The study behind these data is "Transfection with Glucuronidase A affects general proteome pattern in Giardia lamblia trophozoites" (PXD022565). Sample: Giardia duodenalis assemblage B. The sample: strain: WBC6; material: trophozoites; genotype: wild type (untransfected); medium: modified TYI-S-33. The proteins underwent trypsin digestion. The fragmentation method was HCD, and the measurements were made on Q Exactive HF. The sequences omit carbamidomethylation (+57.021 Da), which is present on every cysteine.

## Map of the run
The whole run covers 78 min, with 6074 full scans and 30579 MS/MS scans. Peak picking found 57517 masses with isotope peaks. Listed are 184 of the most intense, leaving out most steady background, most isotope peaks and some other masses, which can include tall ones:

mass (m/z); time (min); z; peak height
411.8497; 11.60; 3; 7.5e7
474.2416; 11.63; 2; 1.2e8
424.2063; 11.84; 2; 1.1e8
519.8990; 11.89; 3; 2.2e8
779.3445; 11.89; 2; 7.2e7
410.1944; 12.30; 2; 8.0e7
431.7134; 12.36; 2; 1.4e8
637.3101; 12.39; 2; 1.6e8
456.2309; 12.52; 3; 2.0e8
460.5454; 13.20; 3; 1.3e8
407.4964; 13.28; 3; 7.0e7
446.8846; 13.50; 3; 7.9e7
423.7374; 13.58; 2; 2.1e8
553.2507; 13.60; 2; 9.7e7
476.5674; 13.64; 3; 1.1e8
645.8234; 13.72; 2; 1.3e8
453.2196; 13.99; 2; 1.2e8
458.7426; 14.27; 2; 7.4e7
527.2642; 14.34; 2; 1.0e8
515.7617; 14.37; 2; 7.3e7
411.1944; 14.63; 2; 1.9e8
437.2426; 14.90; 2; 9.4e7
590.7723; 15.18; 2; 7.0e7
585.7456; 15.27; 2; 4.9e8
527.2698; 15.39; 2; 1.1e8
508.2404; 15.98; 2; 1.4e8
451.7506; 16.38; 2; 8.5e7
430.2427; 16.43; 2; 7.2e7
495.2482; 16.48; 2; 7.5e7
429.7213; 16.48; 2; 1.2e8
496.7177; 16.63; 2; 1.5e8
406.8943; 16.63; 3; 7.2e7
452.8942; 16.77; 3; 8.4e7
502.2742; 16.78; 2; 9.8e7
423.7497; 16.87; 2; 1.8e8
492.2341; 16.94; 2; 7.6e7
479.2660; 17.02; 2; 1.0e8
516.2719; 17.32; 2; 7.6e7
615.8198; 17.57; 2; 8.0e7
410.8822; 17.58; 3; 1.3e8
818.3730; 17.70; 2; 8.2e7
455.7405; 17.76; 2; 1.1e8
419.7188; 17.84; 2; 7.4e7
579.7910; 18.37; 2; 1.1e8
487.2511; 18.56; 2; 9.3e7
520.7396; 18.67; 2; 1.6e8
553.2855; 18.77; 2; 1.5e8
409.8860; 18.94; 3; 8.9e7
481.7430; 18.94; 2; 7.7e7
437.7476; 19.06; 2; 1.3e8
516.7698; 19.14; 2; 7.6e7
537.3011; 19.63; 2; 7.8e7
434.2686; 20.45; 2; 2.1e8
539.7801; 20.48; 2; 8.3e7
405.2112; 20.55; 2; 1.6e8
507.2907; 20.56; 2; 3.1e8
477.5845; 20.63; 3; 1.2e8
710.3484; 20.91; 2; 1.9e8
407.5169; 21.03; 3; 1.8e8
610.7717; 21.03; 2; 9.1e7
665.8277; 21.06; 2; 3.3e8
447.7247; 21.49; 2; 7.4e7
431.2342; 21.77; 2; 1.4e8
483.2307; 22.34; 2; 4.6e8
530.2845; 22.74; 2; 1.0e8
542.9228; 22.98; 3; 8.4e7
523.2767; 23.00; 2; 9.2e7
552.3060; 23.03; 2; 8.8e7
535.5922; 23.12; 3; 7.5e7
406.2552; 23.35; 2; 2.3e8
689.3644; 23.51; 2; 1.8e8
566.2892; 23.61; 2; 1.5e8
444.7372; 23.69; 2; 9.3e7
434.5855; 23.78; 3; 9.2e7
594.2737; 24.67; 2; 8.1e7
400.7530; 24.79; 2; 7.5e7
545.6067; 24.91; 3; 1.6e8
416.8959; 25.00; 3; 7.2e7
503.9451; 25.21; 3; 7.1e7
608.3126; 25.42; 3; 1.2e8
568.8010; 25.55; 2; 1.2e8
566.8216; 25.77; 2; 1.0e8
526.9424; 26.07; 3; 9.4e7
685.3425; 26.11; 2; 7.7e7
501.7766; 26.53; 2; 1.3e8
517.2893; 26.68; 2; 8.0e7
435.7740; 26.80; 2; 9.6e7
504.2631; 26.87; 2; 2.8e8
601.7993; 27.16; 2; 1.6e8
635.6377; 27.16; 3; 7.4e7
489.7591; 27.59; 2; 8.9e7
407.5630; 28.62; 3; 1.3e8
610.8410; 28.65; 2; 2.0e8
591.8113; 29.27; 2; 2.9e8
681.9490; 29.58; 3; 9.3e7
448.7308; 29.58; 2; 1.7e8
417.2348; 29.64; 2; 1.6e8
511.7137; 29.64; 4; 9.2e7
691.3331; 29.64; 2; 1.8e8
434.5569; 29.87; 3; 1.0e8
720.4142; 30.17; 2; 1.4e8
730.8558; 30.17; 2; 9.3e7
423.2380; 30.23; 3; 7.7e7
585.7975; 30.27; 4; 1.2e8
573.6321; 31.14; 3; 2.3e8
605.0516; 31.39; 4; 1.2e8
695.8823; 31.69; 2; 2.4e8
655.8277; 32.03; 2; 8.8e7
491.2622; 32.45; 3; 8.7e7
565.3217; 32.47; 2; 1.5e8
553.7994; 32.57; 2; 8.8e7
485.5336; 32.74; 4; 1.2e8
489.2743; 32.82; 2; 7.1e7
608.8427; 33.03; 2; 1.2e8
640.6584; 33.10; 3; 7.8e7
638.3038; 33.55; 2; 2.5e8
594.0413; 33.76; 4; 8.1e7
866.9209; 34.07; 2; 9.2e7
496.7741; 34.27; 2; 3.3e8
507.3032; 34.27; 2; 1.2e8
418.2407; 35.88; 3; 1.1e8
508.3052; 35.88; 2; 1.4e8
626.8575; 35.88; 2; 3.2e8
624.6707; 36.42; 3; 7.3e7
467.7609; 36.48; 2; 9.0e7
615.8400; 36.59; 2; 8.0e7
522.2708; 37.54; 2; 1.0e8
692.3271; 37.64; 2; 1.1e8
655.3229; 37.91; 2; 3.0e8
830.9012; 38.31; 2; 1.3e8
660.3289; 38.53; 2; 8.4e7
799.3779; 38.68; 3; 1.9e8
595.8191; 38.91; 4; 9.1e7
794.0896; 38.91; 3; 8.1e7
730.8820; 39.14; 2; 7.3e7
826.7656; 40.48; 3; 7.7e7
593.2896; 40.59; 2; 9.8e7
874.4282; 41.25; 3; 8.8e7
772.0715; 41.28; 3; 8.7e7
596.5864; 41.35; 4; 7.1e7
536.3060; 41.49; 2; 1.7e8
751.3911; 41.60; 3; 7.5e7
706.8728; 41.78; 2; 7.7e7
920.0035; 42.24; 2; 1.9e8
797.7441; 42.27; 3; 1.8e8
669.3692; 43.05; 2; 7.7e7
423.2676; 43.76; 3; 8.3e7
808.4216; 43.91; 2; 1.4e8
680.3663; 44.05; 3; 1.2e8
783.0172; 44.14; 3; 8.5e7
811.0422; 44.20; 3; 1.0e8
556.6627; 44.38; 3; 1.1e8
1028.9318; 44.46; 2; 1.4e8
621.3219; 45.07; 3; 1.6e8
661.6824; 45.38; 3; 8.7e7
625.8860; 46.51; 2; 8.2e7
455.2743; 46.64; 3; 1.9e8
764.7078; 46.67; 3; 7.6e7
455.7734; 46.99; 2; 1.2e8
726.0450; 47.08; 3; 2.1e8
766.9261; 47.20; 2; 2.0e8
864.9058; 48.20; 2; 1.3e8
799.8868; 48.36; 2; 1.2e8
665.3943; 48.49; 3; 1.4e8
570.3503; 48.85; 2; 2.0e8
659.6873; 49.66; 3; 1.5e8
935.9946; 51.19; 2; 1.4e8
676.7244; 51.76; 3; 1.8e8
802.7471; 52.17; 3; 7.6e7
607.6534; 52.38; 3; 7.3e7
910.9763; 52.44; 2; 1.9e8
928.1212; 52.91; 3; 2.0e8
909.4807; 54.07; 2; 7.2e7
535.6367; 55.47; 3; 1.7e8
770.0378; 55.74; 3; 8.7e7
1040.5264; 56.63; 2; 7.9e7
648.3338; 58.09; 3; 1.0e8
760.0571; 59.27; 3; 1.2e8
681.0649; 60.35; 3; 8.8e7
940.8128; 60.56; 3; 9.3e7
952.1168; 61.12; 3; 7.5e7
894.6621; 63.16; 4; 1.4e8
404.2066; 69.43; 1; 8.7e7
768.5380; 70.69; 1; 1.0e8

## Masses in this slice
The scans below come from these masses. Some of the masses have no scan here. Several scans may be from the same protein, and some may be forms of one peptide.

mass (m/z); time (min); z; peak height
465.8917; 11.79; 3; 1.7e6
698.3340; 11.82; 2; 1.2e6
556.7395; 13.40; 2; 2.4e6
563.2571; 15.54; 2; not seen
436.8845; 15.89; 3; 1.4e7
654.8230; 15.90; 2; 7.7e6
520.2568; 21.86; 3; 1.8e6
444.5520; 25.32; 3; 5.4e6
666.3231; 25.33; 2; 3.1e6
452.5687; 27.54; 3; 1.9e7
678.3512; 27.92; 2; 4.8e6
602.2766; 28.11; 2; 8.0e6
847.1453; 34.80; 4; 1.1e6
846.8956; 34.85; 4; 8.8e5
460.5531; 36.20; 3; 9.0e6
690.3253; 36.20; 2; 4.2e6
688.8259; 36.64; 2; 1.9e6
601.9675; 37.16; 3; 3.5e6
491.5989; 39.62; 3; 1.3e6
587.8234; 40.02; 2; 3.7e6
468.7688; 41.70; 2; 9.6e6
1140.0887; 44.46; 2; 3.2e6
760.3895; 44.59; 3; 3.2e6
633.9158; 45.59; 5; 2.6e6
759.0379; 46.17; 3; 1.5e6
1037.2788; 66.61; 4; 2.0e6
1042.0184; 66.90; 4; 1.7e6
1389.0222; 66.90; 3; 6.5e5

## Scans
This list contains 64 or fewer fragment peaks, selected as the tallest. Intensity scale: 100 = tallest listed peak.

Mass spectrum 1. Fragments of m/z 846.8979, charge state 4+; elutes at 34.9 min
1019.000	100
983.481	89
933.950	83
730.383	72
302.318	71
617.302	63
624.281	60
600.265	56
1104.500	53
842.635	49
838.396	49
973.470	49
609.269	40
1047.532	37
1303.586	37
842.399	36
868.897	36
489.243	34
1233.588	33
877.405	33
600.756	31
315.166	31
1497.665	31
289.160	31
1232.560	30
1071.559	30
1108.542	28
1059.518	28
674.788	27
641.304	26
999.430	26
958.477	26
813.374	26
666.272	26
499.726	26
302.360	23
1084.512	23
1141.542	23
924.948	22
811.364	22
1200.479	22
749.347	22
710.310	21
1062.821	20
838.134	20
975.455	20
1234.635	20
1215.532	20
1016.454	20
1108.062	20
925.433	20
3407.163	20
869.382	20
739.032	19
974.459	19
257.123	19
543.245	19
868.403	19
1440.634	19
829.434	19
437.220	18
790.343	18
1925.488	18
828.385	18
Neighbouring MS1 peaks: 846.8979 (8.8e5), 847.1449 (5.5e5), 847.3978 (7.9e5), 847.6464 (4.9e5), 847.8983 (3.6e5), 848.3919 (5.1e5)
Top hit: QAGNRNPYDSNMAVLQQGHAQMQDIQAENR
Confidence: confident, 99%
Fragment ions: b3+ at 257.123, y2+ at 289.160, y4+ at 489.243, b9-H2O++ at 499.726, b10-H2O++ at 543.245, y5-NH3+ at 600.265, b11-NH3++ at 600.756, b11++ at 609.269, y5+ at 617.302, b6-NH3+ at 624.281, b6+ at 641.304, b12-NH3++ at 666.272, b12++ at 674.788, b13++ at 710.310, y6+ at 730.383, y13++ at 749.347, y14++ at 813.374, y7-NH3+ at 828.385, prec-H2O++++ at 842.399, prec-NH3++++ at 842.635, y15-H2O++ at 868.403, y15-NH3++ at 868.897, y15++ at 877.405, y16-H2O++ at 924.948, y16-NH3++ at 925.433, y16++ at 933.950, y8+ at 973.470, y17-H2O++ at 974.459, y17++ at 983.481, b9-NH3+ at 999.430, b9+ at 1016.454, y18++ at 1019.000, y19++ at 1084.512, y9+ at 1104.500, y20++ at 1141.542, y10-NH3+ at 1215.532, y10+ at 1232.560, y11+ at 1303.586, y13+ at 1497.665

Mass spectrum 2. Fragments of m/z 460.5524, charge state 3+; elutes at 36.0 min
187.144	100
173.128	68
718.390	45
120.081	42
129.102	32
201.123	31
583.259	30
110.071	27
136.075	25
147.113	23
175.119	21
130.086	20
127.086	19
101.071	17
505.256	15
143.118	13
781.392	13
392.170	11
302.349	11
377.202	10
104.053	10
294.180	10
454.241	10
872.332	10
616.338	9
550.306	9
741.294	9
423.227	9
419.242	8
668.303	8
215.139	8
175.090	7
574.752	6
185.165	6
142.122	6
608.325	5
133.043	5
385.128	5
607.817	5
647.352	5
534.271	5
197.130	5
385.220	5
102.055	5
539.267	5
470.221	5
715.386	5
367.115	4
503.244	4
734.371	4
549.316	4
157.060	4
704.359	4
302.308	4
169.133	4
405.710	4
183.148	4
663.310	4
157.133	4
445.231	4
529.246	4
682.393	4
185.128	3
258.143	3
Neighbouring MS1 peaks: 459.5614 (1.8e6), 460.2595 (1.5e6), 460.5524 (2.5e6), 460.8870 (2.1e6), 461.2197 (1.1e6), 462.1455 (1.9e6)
Top hit: TICSHIENMFK
Confidence: confident, 99%
Fragment ions: imm(E) at 102.055, imm(M) at 104.053, imm(H) at 110.071, imm(F) at 120.081, y1-H2O+ at 129.102, y1-NH3+ at 130.086, imm(C(cam)) at 133.043, y1+ at 147.113, a2+ at 187.144, b2-H2O+ at 197.130, b2+ at 215.139, y2+ at 294.180, int CSH-H2O at 367.115, int CSH at 385.128, y8++ at 503.244, y4+ at 539.267, y9-NH3++ at 574.752, y9++ at 583.259, y5+ at 668.303, y6+ at 781.392
Further peaks fit a co-eluting peptide: TVALDMLR (2+, m/z 459.76): y1+ at 175.119, b2+ at 201.123, y3+ at 419.242, y4+ at 534.271, y5+ at 647.352, y6+ at 718.390

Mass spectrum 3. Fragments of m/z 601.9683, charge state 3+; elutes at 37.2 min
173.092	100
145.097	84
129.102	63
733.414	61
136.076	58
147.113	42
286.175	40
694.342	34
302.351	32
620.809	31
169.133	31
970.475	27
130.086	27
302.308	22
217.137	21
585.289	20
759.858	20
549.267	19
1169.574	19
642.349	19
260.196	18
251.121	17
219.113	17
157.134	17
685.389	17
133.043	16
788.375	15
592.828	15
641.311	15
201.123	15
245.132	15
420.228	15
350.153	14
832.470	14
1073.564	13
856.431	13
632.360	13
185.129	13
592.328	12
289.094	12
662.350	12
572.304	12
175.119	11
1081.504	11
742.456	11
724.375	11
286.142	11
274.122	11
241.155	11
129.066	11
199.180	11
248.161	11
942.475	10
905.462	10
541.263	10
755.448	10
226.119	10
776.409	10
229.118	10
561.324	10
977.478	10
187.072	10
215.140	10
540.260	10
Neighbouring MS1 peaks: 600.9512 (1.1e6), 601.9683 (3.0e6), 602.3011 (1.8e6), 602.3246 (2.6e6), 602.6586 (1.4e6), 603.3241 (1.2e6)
Top hit: TALMFAAQNGHLECIK
Confidence: confident, 99%
Fragment ions: y1-H2O+ at 129.102, y1-NH3+ at 130.086, imm(C(cam)) at 133.043, a2+ at 145.097, y1+ at 147.113, int AL-CO at 157.134, b2+ at 173.092, int AL at 185.129, int LM-CO at 217.137, int FA at 219.113, int LM at 245.132, y2+ at 260.196, int CI at 274.122, b3+ at 286.175, int MFA at 350.153, y3+ at 420.228, y9-NH3++ at 541.263, y4+ at 549.267, y10++ at 585.289, y11++ at 620.809, y5+ at 662.350, y12++ at 694.342, y13++ at 759.858, y7+ at 856.431, y8+ at 970.475, y9-NH3+ at 1081.504, y10+ at 1169.574
Further peaks fit a co-eluting peptide: TNKDIICQVTAAELTK (3+, m/z 602.32): y2+ at 248.161, y5+ at 561.324, b5+ at 572.304, y6+ at 632.360, b6+ at 685.389, y8+ at 832.470

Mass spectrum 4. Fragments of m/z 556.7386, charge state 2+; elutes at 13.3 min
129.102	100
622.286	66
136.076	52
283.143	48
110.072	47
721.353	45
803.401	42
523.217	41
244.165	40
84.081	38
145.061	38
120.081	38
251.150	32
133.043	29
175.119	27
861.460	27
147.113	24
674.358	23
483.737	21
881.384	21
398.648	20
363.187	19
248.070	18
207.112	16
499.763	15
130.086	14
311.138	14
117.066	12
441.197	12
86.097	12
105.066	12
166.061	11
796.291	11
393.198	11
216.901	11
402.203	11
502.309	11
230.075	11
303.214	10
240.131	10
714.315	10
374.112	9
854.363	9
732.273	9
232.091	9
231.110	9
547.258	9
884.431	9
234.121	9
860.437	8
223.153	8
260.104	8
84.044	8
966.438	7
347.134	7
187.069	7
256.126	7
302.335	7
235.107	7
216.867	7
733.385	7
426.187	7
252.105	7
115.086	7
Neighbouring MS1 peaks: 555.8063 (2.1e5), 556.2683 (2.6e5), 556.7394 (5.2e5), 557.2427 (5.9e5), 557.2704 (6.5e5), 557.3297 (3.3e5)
Top hit: SGSCVVCSEK
Confidence: confident, 99%
Fragment ions: imm(E-H2O) at 84.044, imm(K-NH3) at 84.081, a2+ at 117.066, y1-H2O+ at 129.102, y1-NH3+ at 130.086, imm(C(cam)) at 133.043, b2+ at 145.061, y1+ at 147.113, b3+ at 232.091, y3+ at 363.187, b4-H2O+ at 374.112, y7++ at 441.197, y4+ at 523.217, y5+ at 622.286, y6+ at 721.353, b7-H2O+ at 732.273, y7+ at 881.384

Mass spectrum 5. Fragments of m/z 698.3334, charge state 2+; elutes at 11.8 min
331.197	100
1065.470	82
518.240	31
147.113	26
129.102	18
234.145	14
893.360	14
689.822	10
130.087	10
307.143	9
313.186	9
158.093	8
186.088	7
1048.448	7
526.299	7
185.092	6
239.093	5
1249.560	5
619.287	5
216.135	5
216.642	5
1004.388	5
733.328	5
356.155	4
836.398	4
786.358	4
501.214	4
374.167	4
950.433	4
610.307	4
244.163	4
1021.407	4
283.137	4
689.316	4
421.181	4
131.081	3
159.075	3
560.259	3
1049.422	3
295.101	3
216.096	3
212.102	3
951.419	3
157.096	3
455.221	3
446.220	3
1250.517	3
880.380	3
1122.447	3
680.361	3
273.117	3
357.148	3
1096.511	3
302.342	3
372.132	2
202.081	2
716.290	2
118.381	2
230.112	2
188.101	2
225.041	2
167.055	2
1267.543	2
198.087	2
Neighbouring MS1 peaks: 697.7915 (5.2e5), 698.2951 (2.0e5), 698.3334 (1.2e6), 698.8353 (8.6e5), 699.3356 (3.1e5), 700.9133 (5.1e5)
Top hit: NANGPRPENDPSK
Confidence: confident, 99%
Fragment ions: y1-H2O+ at 129.102, y1-NH3+ at 130.087, y1+ at 147.113, int PS-CO at 157.096, a2+ at 158.093, int PS at 185.092, b2+ at 186.088, y2-H2O+ at 216.135, y2+ at 234.145, y3-H2O+ at 313.186, y3+ at 331.197, b4+ at 357.148, y4+ at 446.220, y5+ at 560.259, b6+ at 610.307, y6+ at 689.316, prec-NH3++ at 689.822, y7+ at 786.358, b8+ at 836.398, b9+ at 950.433, b10-NH3+ at 1048.448, b10+ at 1065.470, b12+ at 1249.560
Further peaks fit a co-eluting peptide: ASNTQCNTPNCK (2+, m/z 697.79): b2+ at 159.075, b3+ at 273.117, y2+ at 307.143, b4+ at 374.167, y4+ at 518.240, y5+ at 619.287, y6+ at 733.328, y7+ at 893.360

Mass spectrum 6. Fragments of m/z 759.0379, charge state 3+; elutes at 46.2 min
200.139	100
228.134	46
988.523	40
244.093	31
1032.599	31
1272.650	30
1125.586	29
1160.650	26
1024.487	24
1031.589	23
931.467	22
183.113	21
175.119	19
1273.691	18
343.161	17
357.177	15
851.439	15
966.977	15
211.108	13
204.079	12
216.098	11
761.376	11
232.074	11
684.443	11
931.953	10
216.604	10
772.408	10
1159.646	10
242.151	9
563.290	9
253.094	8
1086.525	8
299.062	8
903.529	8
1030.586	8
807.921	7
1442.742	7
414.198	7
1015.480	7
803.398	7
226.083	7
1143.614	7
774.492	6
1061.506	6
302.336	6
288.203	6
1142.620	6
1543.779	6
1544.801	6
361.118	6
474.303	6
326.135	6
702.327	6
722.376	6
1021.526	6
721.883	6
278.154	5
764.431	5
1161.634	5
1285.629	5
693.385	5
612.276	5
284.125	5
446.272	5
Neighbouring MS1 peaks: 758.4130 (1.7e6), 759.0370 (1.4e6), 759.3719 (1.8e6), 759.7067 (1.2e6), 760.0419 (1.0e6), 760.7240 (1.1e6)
Top hit: NLDACSATGIFHGSCPLSVLR
Confidence: confident, 99%
Fragment ions: y1+ at 175.119, a2+ at 200.139, int AC-CO at 204.079, b2-NH3+ at 211.108, b2+ at 228.134, int AC at 232.074, y2+ at 288.203, b3-NH3+ at 326.135, b3+ at 343.161, b4+ at 414.198, y4+ at 474.303, y10++ at 563.290, y6+ at 684.443, y13++ at 721.883, y14++ at 772.408, y15++ at 807.921, y16++ at 851.439, y17++ at 931.467, y18++ at 966.977, y9+ at 988.523, y19-H2O++ at 1015.480, y19++ at 1024.487, y10+ at 1125.586, y11+ at 1272.650, y13+ at 1442.742

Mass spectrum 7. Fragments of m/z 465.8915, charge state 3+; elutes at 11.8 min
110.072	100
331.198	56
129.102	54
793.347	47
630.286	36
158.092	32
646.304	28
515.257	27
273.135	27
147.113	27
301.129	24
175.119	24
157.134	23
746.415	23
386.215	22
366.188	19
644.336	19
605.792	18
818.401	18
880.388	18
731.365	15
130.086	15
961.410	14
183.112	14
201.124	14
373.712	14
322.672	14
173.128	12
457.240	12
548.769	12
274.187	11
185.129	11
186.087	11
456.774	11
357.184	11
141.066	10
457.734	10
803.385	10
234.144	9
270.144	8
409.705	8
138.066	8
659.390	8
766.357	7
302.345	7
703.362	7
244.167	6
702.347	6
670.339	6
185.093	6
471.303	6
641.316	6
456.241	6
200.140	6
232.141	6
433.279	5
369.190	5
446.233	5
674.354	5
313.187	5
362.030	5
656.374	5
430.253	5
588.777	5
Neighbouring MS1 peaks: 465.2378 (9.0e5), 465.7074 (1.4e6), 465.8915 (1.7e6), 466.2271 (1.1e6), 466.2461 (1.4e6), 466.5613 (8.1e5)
The same neutral mass as scan 5, in a different charge state and at about the same time. Shared peaks include scan 5's b2+, y1+, y2+ and y3+.
Top hit: NANGPRPENDPSK
Confidence: confident, 99%
Fragment ions: y1-H2O+ at 129.102, y1-NH3+ at 130.086, y1+ at 147.113, a2+ at 158.092, b2+ at 186.087, y2+ at 234.144, y3-H2O+ at 313.187, y3+ at 331.198, y10++ at 548.769, y11++ at 605.792, y12++ at 641.316, b8-H2O+ at 818.401
Further peaks fit a co-eluting peptide: HYDEPNR (2+, m/z 465.71): y1+ at 175.119, b2+ at 301.129, y3+ at 386.215, y4+ at 515.257, y5+ at 630.286, y6+ at 793.347

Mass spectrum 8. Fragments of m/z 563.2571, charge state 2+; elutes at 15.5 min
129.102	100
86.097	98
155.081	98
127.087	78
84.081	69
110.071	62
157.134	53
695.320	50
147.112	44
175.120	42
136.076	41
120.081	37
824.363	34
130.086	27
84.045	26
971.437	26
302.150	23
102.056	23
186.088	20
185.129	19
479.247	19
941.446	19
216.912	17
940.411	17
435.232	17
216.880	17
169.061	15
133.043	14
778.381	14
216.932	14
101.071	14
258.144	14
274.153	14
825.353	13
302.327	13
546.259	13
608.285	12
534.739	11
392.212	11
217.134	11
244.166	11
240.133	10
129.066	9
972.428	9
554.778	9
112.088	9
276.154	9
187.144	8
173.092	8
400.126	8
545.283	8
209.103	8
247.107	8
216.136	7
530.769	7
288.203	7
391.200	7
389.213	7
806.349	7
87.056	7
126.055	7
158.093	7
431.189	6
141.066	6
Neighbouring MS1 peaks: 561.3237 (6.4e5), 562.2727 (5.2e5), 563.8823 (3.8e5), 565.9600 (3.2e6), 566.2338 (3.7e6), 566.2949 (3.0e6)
Top hit: GPFESESGSTK
Confidence: confident, 99%
Fragment ions: imm(E-H2O) at 84.045, imm(K-NH3) at 84.081, imm(E) at 102.056, imm(F) at 120.081, a2+ at 127.087, y1-H2O+ at 129.102, y1-NH3+ at 130.086, y1+ at 147.112, b2+ at 155.081, a3+ at 274.153, b3+ at 302.150, y4+ at 392.212, b4+ at 431.189, y5+ at 479.247, y10++ at 534.739, y6+ at 608.285, y7+ at 695.320, y8-H2O+ at 806.349, y8+ at 824.363, y9+ at 971.437

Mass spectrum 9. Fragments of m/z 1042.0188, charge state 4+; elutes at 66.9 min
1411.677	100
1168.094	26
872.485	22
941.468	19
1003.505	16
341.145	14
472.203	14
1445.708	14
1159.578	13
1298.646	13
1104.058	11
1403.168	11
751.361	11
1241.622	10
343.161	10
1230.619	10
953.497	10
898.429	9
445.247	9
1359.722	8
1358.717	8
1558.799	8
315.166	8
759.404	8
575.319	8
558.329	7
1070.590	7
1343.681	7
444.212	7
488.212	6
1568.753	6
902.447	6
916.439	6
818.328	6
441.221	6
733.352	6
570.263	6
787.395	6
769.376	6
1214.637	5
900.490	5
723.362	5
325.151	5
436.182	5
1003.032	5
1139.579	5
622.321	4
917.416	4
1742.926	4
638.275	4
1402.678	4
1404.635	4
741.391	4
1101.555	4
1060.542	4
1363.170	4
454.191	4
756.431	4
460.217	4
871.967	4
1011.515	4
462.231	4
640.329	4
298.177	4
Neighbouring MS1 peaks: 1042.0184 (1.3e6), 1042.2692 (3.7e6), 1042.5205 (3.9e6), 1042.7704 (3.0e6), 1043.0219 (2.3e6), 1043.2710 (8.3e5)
Top hit: [+42.0106]-SSGPTPSIFISNIPENFGASDVYALLSQAGVTGFKEHER
Confidence: confident, 99%
Fragment ions: int PSI at 298.177, int ISN at 315.166, int PEN at 341.145, int SGPT at 343.161, y3+ at 441.221, a5+ at 444.212, int PSIF at 445.247, b5-H2O+ at 454.191, b5+ at 472.203, int PENF at 488.212, int PSIFI at 558.329, y4+ at 570.263, b7-H2O+ at 638.275, y13++ at 723.362, b8-H2O+ at 751.361, b8+ at 769.376, y16++ at 871.967, b9-H2O+ at 898.429, y7+ at 902.447, b9+ at 916.439, y26+++ at 941.468, y17++ at 953.497, y18++ at 1003.032, y8+ at 1003.505, b10-H2O+ at 1011.515, y19++ at 1060.542, y20++ at 1104.058, y21++ at 1139.579, y10+ at 1159.578, y22++ at 1168.094, b12+ at 1230.619, y23++ at 1241.622, y24++ at 1298.646, b13+ at 1343.681, y25++ at 1363.170, y26-H2O++ at 1402.678, y26-NH3++ at 1403.168, y26++ at 1411.677, y13+ at 1445.708, y14+ at 1558.799, y29++ at 1568.753, y16+ at 1742.926

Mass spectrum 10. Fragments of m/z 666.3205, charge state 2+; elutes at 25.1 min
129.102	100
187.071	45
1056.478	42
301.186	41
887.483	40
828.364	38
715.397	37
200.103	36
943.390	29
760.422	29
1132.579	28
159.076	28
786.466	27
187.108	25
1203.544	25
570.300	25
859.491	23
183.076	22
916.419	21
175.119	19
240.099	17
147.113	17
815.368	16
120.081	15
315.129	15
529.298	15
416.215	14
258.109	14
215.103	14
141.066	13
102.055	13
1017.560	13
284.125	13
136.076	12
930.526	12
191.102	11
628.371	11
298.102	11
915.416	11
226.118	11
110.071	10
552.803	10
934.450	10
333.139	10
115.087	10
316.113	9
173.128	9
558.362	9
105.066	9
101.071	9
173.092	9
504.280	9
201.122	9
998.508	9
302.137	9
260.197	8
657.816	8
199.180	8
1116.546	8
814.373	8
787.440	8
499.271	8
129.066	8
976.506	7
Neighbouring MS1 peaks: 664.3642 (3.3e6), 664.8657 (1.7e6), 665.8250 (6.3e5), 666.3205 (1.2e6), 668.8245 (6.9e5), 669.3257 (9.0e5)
Top hit: KFLDGCYVSSR
Confidence: fairly confident, 90%
Fragment ions: imm(F) at 120.081, imm(Y) at 136.076, y1+ at 175.119, b4+ at 504.280, prec-NH3++ at 657.816, y7+ at 828.364, y8+ at 943.390, y9+ at 1056.478, y10+ at 1203.544
Further peaks fit a co-eluting peptide: AQDSAVSDQGILK (2+, m/z 666.34): y1+ at 147.113, b2+ at 200.103, y2+ at 260.197, b3+ at 315.129, y5+ at 558.362, y7+ at 760.422, y8+ at 859.491, y9+ at 930.526, y10+ at 1017.560, y11+ at 1132.579

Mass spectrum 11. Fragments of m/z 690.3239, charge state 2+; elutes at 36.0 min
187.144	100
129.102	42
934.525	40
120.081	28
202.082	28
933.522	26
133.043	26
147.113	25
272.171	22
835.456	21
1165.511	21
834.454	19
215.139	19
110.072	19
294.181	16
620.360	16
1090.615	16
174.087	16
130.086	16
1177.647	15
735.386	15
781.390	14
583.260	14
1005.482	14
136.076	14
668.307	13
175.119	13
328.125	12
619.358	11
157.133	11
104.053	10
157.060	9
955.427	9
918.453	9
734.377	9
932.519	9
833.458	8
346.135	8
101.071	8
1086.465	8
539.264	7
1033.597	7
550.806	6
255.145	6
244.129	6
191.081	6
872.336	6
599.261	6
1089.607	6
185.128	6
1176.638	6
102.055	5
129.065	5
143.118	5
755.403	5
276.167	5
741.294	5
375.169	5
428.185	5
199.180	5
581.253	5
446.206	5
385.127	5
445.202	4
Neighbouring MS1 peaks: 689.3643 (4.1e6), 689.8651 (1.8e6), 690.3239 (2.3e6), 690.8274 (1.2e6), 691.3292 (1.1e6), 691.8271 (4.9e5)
The same neutral mass as scan 2, at another charge and at about the same time. The peaks in common include scan 2's b2+, y1+, y2+, y4+, y5+, y6+ and y9++.
Top hit: TICSHIENMFK
Confidence: confident, 99%
Fragment ions: imm(E) at 102.055, imm(M) at 104.053, imm(H) at 110.072, imm(F) at 120.081, y1-H2O+ at 129.102, y1-NH3+ at 130.086, imm(C(cam)) at 133.043, y1+ at 147.113, a2+ at 187.144, b2+ at 215.139, y2+ at 294.181, b3+ at 375.169, int CSH at 385.127, y4+ at 539.264, b5-H2O+ at 581.253, y9++ at 583.260, b5+ at 599.261, y5+ at 668.307, y6+ at 781.390, y7+ at 918.453, b8+ at 955.427, y8+ at 1005.482, b9+ at 1086.465, y9+ at 1165.511
Further peaks fit a co-eluting peptide: NSSGVVVDAYIPR (2+, m/z 688.86): y1+ at 175.119, b2+ at 202.082, y2+ at 272.171, b4+ at 346.135, b5+ at 445.202, y5+ at 619.358, y8+ at 932.519

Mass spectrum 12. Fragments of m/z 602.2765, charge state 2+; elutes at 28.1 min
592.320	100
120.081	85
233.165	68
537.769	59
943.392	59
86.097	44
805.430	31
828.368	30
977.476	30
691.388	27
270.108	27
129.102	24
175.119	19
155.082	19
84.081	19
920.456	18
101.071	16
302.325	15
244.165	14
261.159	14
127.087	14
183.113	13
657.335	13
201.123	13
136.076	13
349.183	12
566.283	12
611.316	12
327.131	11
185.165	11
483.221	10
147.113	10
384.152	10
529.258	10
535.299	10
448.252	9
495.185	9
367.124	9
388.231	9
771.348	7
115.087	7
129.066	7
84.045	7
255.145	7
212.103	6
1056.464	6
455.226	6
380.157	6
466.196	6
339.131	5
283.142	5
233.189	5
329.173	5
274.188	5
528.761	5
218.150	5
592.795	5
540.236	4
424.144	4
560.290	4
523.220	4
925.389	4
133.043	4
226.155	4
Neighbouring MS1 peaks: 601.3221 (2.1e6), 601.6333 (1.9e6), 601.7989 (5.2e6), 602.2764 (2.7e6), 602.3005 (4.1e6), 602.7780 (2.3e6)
Against scan 10, this peptide measures about 128.09 Da lighter. Recurring here: scan 10's y1+, y7+, y8+ and y9+.
Top hit: FLDGCYVSSR
Confidence: confident, 99%
Fragment ions: imm(L/I) at 86.097, imm(F) at 120.081, imm(C(cam)) at 133.043, imm(Y) at 136.076, y1+ at 175.119, a2+ at 233.165, b2+ at 261.159, y3+ at 349.183, y4+ at 448.252, y5+ at 611.316, y6+ at 771.348, y7+ at 828.368, y8-H2O+ at 925.389, y8+ at 943.392, y9+ at 1056.464
Further peaks fit a co-eluting peptide: AGPGDNVGFNVR (2+, m/z 601.80): b2+ at 129.066, y2+ at 274.188, b4+ at 283.142, y3+ at 388.231, y4+ at 535.299, y5+ at 592.320, y6+ at 691.388, y7+ at 805.430, y8+ at 920.456, y9+ at 977.476

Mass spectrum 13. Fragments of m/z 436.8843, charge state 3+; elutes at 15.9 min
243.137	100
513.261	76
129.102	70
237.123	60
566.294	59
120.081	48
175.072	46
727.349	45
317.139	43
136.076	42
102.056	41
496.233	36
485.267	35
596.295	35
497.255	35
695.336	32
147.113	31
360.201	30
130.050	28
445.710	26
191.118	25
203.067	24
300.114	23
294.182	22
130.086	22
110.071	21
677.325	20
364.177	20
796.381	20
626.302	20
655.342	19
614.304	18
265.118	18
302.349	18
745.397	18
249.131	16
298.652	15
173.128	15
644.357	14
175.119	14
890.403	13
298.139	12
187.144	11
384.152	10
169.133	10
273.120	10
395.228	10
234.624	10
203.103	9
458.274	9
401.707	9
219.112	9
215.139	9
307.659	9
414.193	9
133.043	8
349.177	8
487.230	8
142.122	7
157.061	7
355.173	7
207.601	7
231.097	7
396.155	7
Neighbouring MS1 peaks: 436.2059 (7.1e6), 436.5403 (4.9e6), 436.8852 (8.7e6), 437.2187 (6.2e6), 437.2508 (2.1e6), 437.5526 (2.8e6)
Top hit: CRPVTEGNTFK
Confidence: confident, 99%
Fragment ions: imm(E) at 102.056, imm(F) at 120.081, y1-H2O+ at 129.102, y1-NH3+ at 130.086, a1+ at 133.043, y1+ at 147.113, b3++ at 207.601, int GNT at 273.120, y2+ at 294.182, b5-H2O++ at 298.652, b2-NH3+ at 300.114, b5++ at 307.659, b2+ at 317.139, y3+ at 395.228, b3+ at 414.193, a4+ at 485.267, b4-NH3+ at 496.233, b4+ at 513.261, y5+ at 566.294, b5-H2O+ at 596.295, b5+ at 614.304, y6-H2O+ at 677.325, y6+ at 695.336, y7+ at 796.381
Further peaks fit a co-eluting peptide: DSLTYTEHGQR (3+, m/z 436.21): y1+ at 175.119, b2+ at 203.067, y3+ at 360.201, y4+ at 497.255, y5+ at 626.302, y6+ at 727.349

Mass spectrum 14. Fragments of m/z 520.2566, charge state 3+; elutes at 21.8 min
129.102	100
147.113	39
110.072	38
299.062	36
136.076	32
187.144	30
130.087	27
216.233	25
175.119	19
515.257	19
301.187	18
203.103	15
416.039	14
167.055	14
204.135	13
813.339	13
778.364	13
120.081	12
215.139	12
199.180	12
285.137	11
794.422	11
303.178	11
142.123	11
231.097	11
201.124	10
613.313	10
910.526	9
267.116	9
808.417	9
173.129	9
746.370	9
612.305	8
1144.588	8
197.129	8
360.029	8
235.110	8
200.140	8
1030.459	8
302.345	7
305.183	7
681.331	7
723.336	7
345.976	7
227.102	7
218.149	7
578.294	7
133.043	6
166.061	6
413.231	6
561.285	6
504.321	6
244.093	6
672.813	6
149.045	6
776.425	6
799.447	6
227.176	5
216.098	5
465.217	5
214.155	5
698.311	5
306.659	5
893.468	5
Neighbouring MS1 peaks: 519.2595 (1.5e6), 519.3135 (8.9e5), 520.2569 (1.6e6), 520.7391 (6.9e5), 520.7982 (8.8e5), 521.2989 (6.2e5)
Top hit: ITNSIDHAELCTGK
Confidence: confident, 99%
Fragment ions: imm(H) at 110.072, y1-H2O+ at 129.102, y1-NH3+ at 130.087, imm(C(cam)) at 133.043, y1+ at 147.113, a2+ at 187.144, b2-H2O+ at 197.129, y2+ at 204.135, b2+ at 215.139, a3+ at 301.187, y3+ at 305.183, y4+ at 465.217, y5+ at 578.294, y12++ at 672.813, b13-NH3++ at 698.311, y13++ at 723.336, y7+ at 778.364, y9+ at 1030.459

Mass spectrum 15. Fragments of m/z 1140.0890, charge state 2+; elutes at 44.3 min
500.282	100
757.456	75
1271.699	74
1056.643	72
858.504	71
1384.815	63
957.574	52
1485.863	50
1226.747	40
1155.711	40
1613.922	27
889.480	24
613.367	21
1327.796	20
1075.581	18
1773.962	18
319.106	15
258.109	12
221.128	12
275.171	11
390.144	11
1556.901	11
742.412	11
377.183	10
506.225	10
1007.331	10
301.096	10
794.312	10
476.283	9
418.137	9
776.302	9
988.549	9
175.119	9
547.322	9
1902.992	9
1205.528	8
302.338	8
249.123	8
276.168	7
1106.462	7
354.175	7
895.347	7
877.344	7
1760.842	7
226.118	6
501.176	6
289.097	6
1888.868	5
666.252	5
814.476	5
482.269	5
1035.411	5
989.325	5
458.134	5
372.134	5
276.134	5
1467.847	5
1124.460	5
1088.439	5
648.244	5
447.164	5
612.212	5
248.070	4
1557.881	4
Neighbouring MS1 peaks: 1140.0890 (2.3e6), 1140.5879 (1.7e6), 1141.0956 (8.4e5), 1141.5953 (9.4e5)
Top hit: TFQECGATGTAVVVTPIASITR
Confidence: confident, 99%
Fragment ions: y1+ at 175.119, a2+ at 221.128, b2+ at 249.123, int QE at 258.109, int FQ at 276.134, y2+ at 276.168, int CGA at 289.097, b3+ at 377.183, int CGAT at 390.144, int QEC at 418.137, y4+ at 476.283, b4+ at 506.225, y5+ at 547.322, b5-H2O+ at 648.244, b5+ at 666.252, y7+ at 757.456, b7-H2O+ at 776.302, b7+ at 794.312, y8+ at 858.504, b8-H2O+ at 877.344, y9+ at 957.574, b10-H2O+ at 1035.411, y10+ at 1056.643, b11-H2O+ at 1106.462, b11+ at 1124.460, y11+ at 1155.711, b12-H2O+ at 1205.528, y12+ at 1226.747, y13+ at 1327.796, y14+ at 1384.815, y15-H2O+ at 1467.847, y15+ at 1485.863, y16+ at 1556.901, y17+ at 1613.922, y18+ at 1773.962, y19+ at 1902.992

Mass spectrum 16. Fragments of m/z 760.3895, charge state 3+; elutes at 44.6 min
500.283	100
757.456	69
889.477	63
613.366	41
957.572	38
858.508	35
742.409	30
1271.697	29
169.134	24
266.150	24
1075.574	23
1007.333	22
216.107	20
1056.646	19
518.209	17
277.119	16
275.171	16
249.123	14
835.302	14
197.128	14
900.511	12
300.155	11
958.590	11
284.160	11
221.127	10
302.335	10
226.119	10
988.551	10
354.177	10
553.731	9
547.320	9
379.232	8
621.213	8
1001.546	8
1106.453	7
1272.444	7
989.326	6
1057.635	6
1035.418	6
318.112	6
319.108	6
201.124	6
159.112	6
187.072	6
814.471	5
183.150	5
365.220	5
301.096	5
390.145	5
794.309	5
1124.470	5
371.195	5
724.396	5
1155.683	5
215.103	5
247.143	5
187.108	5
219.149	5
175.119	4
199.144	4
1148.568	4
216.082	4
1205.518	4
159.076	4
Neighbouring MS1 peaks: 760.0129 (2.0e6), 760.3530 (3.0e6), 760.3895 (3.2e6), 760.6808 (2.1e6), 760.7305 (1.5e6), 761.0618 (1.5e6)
Same neutral mass as scan 15, at another charge and at about the same time. Shared peaks include that scan's b7+, b11+, y1+, y5+, y7+, y8+, y9+ and y10+.
Top hit: TFQECGATGTAVVVTPIASITR
Confidence: fairly confident, 90%
Fragment ions: y1+ at 175.119, a2+ at 221.127, b2+ at 249.123, y7++ at 379.232, int CGAT at 390.145, y5+ at 547.320, y7+ at 757.456, b7+ at 794.309, y8+ at 858.508, y9+ at 957.572, b10-H2O+ at 1035.418, y10+ at 1056.646, b11-H2O+ at 1106.453, b11+ at 1124.470, b12-H2O+ at 1205.518

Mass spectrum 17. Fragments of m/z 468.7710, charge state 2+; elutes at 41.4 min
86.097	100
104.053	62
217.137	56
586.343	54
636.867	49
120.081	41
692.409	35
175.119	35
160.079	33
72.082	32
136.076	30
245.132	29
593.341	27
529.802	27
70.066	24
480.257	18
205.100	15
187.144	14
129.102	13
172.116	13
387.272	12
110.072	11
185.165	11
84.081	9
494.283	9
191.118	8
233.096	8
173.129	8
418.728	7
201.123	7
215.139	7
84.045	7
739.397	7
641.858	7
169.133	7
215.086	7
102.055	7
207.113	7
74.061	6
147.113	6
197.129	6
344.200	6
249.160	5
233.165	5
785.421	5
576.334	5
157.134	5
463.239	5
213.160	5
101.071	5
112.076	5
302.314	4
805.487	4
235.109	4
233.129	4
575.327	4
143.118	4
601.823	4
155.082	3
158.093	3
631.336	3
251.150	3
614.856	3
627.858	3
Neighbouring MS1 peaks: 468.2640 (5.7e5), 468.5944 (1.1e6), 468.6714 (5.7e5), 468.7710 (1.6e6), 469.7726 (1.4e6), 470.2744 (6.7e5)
Top hit: MLVISFAR
Confidence: confident, 99%
Fragment ions: imm(V) at 72.082, imm(L/I) at 86.097, imm(M) at 104.053, imm(F) at 120.081, y1-NH3+ at 158.093, int IS-CO at 173.129, y1+ at 175.119, int LV-CO at 185.165, int IS at 201.123, int SF-CO at 207.113, int LV at 213.160, a2+ at 217.137, int SF at 235.109, b2+ at 245.132, b3+ at 344.200, y4+ at 480.257, y5-H2O+ at 575.327, y5+ at 593.341, y6+ at 692.409, y7+ at 805.487

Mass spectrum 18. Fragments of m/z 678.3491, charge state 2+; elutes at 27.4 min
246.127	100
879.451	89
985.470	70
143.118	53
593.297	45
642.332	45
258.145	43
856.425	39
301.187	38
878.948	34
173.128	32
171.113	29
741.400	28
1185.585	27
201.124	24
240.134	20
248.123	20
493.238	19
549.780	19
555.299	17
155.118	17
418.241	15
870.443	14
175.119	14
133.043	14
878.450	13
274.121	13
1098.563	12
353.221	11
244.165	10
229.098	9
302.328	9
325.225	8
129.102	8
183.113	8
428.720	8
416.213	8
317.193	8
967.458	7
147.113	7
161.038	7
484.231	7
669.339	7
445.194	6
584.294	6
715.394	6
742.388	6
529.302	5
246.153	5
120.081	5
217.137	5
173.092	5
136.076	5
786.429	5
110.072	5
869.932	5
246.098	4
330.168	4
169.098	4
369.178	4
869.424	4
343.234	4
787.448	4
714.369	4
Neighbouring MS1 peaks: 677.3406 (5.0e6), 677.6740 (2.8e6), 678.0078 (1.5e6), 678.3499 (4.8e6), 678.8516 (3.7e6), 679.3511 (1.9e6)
Top hit: GISIEDVSHTAAR
Confidence: confident, 99%
Fragment ions: imm(H) at 110.072, a2+ at 143.118, b2+ at 171.113, int TA at 173.092, int IS-CO at 173.128, y1+ at 175.119, int IS-H2O at 183.113, int IS at 201.124, b3-H2O+ at 240.134, y2+ at 246.153, b3+ at 258.145, y3+ at 317.193, int SIE at 330.168, b4-H2O+ at 353.221, y4+ at 418.241, y8++ at 428.720, int SIED at 445.194, y9-H2O++ at 484.231, y9++ at 493.238, y10++ at 549.780, y5+ at 555.299, y11-H2O++ at 584.294, y11++ at 593.297, y6+ at 642.332, prec-H2O++ at 669.339, b7+ at 714.369, y7+ at 741.400, y8+ at 856.425, y9-H2O+ at 967.458, y9+ at 985.470, y10+ at 1098.563, y11+ at 1185.585

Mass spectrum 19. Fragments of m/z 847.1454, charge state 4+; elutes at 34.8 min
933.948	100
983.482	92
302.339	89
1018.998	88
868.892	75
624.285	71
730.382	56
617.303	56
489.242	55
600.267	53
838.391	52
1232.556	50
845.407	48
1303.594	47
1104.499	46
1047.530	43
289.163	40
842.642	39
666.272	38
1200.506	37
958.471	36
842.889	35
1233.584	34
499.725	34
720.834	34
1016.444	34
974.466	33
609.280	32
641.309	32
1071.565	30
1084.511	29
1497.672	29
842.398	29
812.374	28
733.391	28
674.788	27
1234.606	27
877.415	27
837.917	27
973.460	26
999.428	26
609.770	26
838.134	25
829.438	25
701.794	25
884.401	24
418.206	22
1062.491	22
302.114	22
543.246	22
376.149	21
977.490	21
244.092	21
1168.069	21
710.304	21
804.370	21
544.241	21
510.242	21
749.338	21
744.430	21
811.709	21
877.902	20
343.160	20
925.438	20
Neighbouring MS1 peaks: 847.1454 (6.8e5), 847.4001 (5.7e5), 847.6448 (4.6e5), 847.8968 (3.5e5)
Top hit: QAGNRNPYDSNMAVLQQGHAQMQDIQAENR selected as M+1
Confidence: confident, 99%
Fragment ions: int QD at 244.092, y2+ at 289.163, int PYD at 376.149, y3+ at 418.206, y4+ at 489.242, b9-H2O++ at 499.725, b5-NH3+ at 510.242, b10-H2O++ at 543.246, y9-NH3++ at 544.241, y5-NH3+ at 600.267, b11++ at 609.280, y5+ at 617.303, b6-NH3+ at 624.285, b6+ at 641.309, b12-NH3++ at 666.272, b12++ at 674.788, b13-NH3++ at 701.794, b13++ at 710.304, y12++ at 720.834, y6+ at 730.382, y13++ at 749.338, y14-H2O++ at 804.370, prec-H2O++++ at 842.398, prec-NH3++++ at 842.642, prec-NH3++++ isotope at 842.889, y7+ at 845.407, y15-NH3++ at 868.892, y15++ at 877.415, b8-NH3+ at 884.401, y16-NH3++ at 925.438, y16++ at 933.948, y8+ at 973.460, y17-H2O++ at 974.466, y17++ at 983.482, b9-NH3+ at 999.428, b9+ at 1016.444, y18++ at 1018.998, y28+++ at 1062.491, y19++ at 1084.511, y9+ at 1104.499, b11-NH3+ at 1200.506, y10+ at 1232.556, y22-H2O++ at 1233.584, y11+ at 1303.594, y13+ at 1497.672

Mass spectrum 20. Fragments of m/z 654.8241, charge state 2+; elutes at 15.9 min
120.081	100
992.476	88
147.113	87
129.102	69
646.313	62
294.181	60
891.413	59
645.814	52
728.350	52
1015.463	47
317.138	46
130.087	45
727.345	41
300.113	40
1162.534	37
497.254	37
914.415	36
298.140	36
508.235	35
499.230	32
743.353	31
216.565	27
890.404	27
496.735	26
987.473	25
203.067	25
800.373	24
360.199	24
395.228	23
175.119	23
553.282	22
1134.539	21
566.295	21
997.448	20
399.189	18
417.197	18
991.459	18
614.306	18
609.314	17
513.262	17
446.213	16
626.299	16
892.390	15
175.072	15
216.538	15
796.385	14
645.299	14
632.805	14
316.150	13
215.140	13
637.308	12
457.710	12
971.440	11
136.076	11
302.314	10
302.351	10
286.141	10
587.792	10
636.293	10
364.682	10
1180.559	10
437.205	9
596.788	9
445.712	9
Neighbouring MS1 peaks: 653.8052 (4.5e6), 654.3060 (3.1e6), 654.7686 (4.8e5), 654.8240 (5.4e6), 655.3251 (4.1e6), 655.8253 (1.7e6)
Same neutral mass as scan 13, in a different charge state and at about the same time. The peaks in common include that scan's b2+, b4+, b5+, y1+, y2+, y3+, y5+ and y7+.
Top hit: CRPVTEGNTFK
Confidence: confident, 99%
Fragment ions: imm(F) at 120.081, y1-H2O+ at 129.102, y1-NH3+ at 130.087, y1+ at 147.113, y2+ at 294.181, b2-NH3+ at 300.113, b2+ at 317.138, y3+ at 395.228, b8++ at 457.710, b9-H2O++ at 499.230, b9++ at 508.235, b4+ at 513.262, y5+ at 566.295, b5+ at 614.306, prec-H2O++ at 645.814, prec-NH3++ at 646.313, b6+ at 743.353, y7+ at 796.385, b7+ at 800.373, b8+ at 914.415, a9+ at 987.473, b9-H2O+ at 997.448, b9+ at 1015.463, a10+ at 1134.539, b10+ at 1162.534
Further peaks fit a co-eluting peptide: DSLTYTEHGQR (2+, m/z 653.80): y1+ at 175.119, b2+ at 203.067, b3+ at 316.150, y3+ at 360.199, b4+ at 417.197, y5+ at 626.299, y6+ at 727.345, y8+ at 991.459

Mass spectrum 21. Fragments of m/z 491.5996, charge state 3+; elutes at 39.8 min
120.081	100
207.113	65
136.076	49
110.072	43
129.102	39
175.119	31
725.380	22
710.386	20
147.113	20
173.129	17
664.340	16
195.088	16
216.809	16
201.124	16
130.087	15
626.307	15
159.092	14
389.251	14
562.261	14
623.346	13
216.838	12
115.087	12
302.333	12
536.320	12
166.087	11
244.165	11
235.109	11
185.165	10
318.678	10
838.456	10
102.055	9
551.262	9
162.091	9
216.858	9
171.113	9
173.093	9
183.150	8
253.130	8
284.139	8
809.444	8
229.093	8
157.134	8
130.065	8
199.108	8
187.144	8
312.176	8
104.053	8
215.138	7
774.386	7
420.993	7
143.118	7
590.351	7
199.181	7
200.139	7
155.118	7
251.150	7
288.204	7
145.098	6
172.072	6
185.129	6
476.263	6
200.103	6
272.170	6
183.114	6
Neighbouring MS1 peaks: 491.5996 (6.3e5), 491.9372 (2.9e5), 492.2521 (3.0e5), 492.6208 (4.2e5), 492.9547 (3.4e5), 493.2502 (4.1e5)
Top hit: VDQHALVSSFLTR
Confidence: confident, 99%
Fragment ions: imm(H) at 110.072, imm(F) at 120.081, y1+ at 175.119, y5++ at 312.176, y3+ at 389.251, y4+ at 536.320, b5+ at 551.262, y5+ at 623.346, b6+ at 664.340, y6+ at 710.386, y7+ at 809.444

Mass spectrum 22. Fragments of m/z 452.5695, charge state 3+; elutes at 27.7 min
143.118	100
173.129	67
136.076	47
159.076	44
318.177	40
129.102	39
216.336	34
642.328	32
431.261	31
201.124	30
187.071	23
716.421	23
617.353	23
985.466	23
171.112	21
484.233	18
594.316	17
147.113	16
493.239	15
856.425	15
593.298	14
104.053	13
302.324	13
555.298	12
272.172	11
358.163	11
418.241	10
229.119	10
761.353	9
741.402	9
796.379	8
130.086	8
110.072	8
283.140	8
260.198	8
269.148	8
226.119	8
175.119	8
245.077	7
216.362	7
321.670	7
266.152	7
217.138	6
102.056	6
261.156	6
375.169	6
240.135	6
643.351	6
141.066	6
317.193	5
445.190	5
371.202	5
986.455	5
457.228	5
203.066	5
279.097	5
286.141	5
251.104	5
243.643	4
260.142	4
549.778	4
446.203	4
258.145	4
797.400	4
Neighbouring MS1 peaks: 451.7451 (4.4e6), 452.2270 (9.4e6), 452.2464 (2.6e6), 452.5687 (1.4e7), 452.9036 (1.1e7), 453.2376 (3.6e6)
The same neutral mass as scan 18, at another charge and at about the same time. Shared peaks include scan 18's y5+, y6+, y7+, y8+, y9+, y9++, y10++ and y11++.
Top hit: GISIEDVSHTAAR
Confidence: confident, 99%
Fragment ions: imm(E) at 102.056, imm(H) at 110.072, a2+ at 143.118, b2+ at 171.112, y1+ at 175.119, b3-H2O+ at 240.135, b3+ at 258.145, y5-H2O++ at 269.148, y3+ at 317.193, y6++ at 321.670, int IED at 358.163, y7++ at 371.202, y4+ at 418.241, int SIED at 445.190, int IEDV at 457.228, y9-H2O++ at 484.233, y9++ at 493.239, y10++ at 549.778, y5+ at 555.298, y11++ at 593.298, y6+ at 642.328, y7+ at 741.402, y8+ at 856.425, y9+ at 985.466

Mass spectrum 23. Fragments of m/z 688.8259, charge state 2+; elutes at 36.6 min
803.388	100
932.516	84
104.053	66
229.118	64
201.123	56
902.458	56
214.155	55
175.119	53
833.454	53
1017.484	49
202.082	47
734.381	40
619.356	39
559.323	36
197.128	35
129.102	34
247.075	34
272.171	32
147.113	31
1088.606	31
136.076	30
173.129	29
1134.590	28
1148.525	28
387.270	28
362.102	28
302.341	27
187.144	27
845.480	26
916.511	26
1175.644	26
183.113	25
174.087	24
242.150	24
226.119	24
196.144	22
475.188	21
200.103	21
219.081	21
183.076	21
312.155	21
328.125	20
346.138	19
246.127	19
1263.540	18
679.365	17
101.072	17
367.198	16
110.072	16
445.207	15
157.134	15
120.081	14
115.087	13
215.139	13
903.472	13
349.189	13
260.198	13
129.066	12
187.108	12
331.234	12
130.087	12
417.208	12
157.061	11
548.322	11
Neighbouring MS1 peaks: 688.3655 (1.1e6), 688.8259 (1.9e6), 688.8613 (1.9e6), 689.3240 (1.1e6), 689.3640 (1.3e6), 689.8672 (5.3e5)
Top hit: LDMDVDEGDVLR
Confidence: fairly confident, 90%
Fragment ions: imm(M) at 104.053, y1+ at 175.119, a2+ at 201.123, b2+ at 229.118, int DMD at 362.102, y3+ at 387.270, b4+ at 475.188, y5+ at 559.323, y7+ at 803.388, y8+ at 902.458, y9+ at 1017.484, y10+ at 1148.525, y11+ at 1263.540
Further peaks fit a co-eluting peptide: NSSGVVVDAYIPR (2+, m/z 688.86): b2+ at 202.082, y2+ at 272.171, b4+ at 346.138, b5+ at 445.207, y4+ at 548.322, y5+ at 619.356, y6+ at 734.381, y7+ at 833.454, y8+ at 932.516, y10+ at 1088.606, y11+ at 1175.644

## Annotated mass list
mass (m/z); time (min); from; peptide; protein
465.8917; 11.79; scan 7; NANGPRPENDPSK; -
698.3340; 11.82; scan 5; NANGPRPENDPSK; -
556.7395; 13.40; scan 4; SGSCVVCSEK; -
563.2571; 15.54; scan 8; GPFESESGSTK; -
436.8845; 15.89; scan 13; CRPVTEGNTFK; -
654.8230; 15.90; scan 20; CRPVTEGNTFK; -
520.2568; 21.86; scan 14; ITNSIDHAELCTGK; -
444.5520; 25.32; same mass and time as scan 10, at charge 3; KFLDGCYVSSR; LSU ribosomal protein L6P/L9 (A0A132NRU8)
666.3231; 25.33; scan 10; KFLDGCYVSSR; LSU ribosomal protein L6P/L9 (A0A132NRU8)
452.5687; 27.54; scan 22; GISIEDVSHTAAR; LSU ribosomal protein L6P/L9 (A0A132NRU8)
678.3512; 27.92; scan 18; GISIEDVSHTAAR; LSU ribosomal protein L6P/L9 (A0A132NRU8)
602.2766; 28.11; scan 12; FLDGCYVSSR; LSU ribosomal protein L6P/L9 (A0A132NRU8)
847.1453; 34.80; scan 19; QAGNRNPYDSNMAVLQQGHAQMQDIQAENR selected as M+1; -
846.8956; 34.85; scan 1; QAGNRNPYDSNMAVLQQGHAQMQDIQAENR; -
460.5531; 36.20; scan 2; TICSHIENMFK; LSU ribosomal protein L6P/L9 (A0A132NRU8)
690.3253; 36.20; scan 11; TICSHIENMFK; LSU ribosomal protein L6P/L9 (A0A132NRU8)
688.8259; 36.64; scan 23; LDMDVDEGDVLR; -
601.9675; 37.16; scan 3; TALMFAAQNGHLECIK; -
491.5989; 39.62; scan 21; VDQHALVSSFLTR; -
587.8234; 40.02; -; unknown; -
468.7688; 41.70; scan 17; MLVISFAR; -
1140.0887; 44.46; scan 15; TFQECGATGTAVVVTPIASITR; -
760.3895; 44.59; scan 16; TFQECGATGTAVVVTPIASITR; -
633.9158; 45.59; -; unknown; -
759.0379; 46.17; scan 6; NLDACSATGIFHGSCPLSVLR; -
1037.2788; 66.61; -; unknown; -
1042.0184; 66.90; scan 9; [+42.0106]-SSGPTPSIFISNIPENFGASDVYALLSQAGVTGFKEHER; -
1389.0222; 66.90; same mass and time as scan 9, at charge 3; [+42.0106]-SSGPTPSIFISNIPENFGASDVYALLSQAGVTGFKEHER; -

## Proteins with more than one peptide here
- Scans 2, 10, 11, 12, 18 and 22: 4 peptides of LSU ribosomal protein L6P/L9 (QR46_3200, A0A132NRU8). These scans cover residues 78-88, 154-166 and 180-190 of its 195 residues.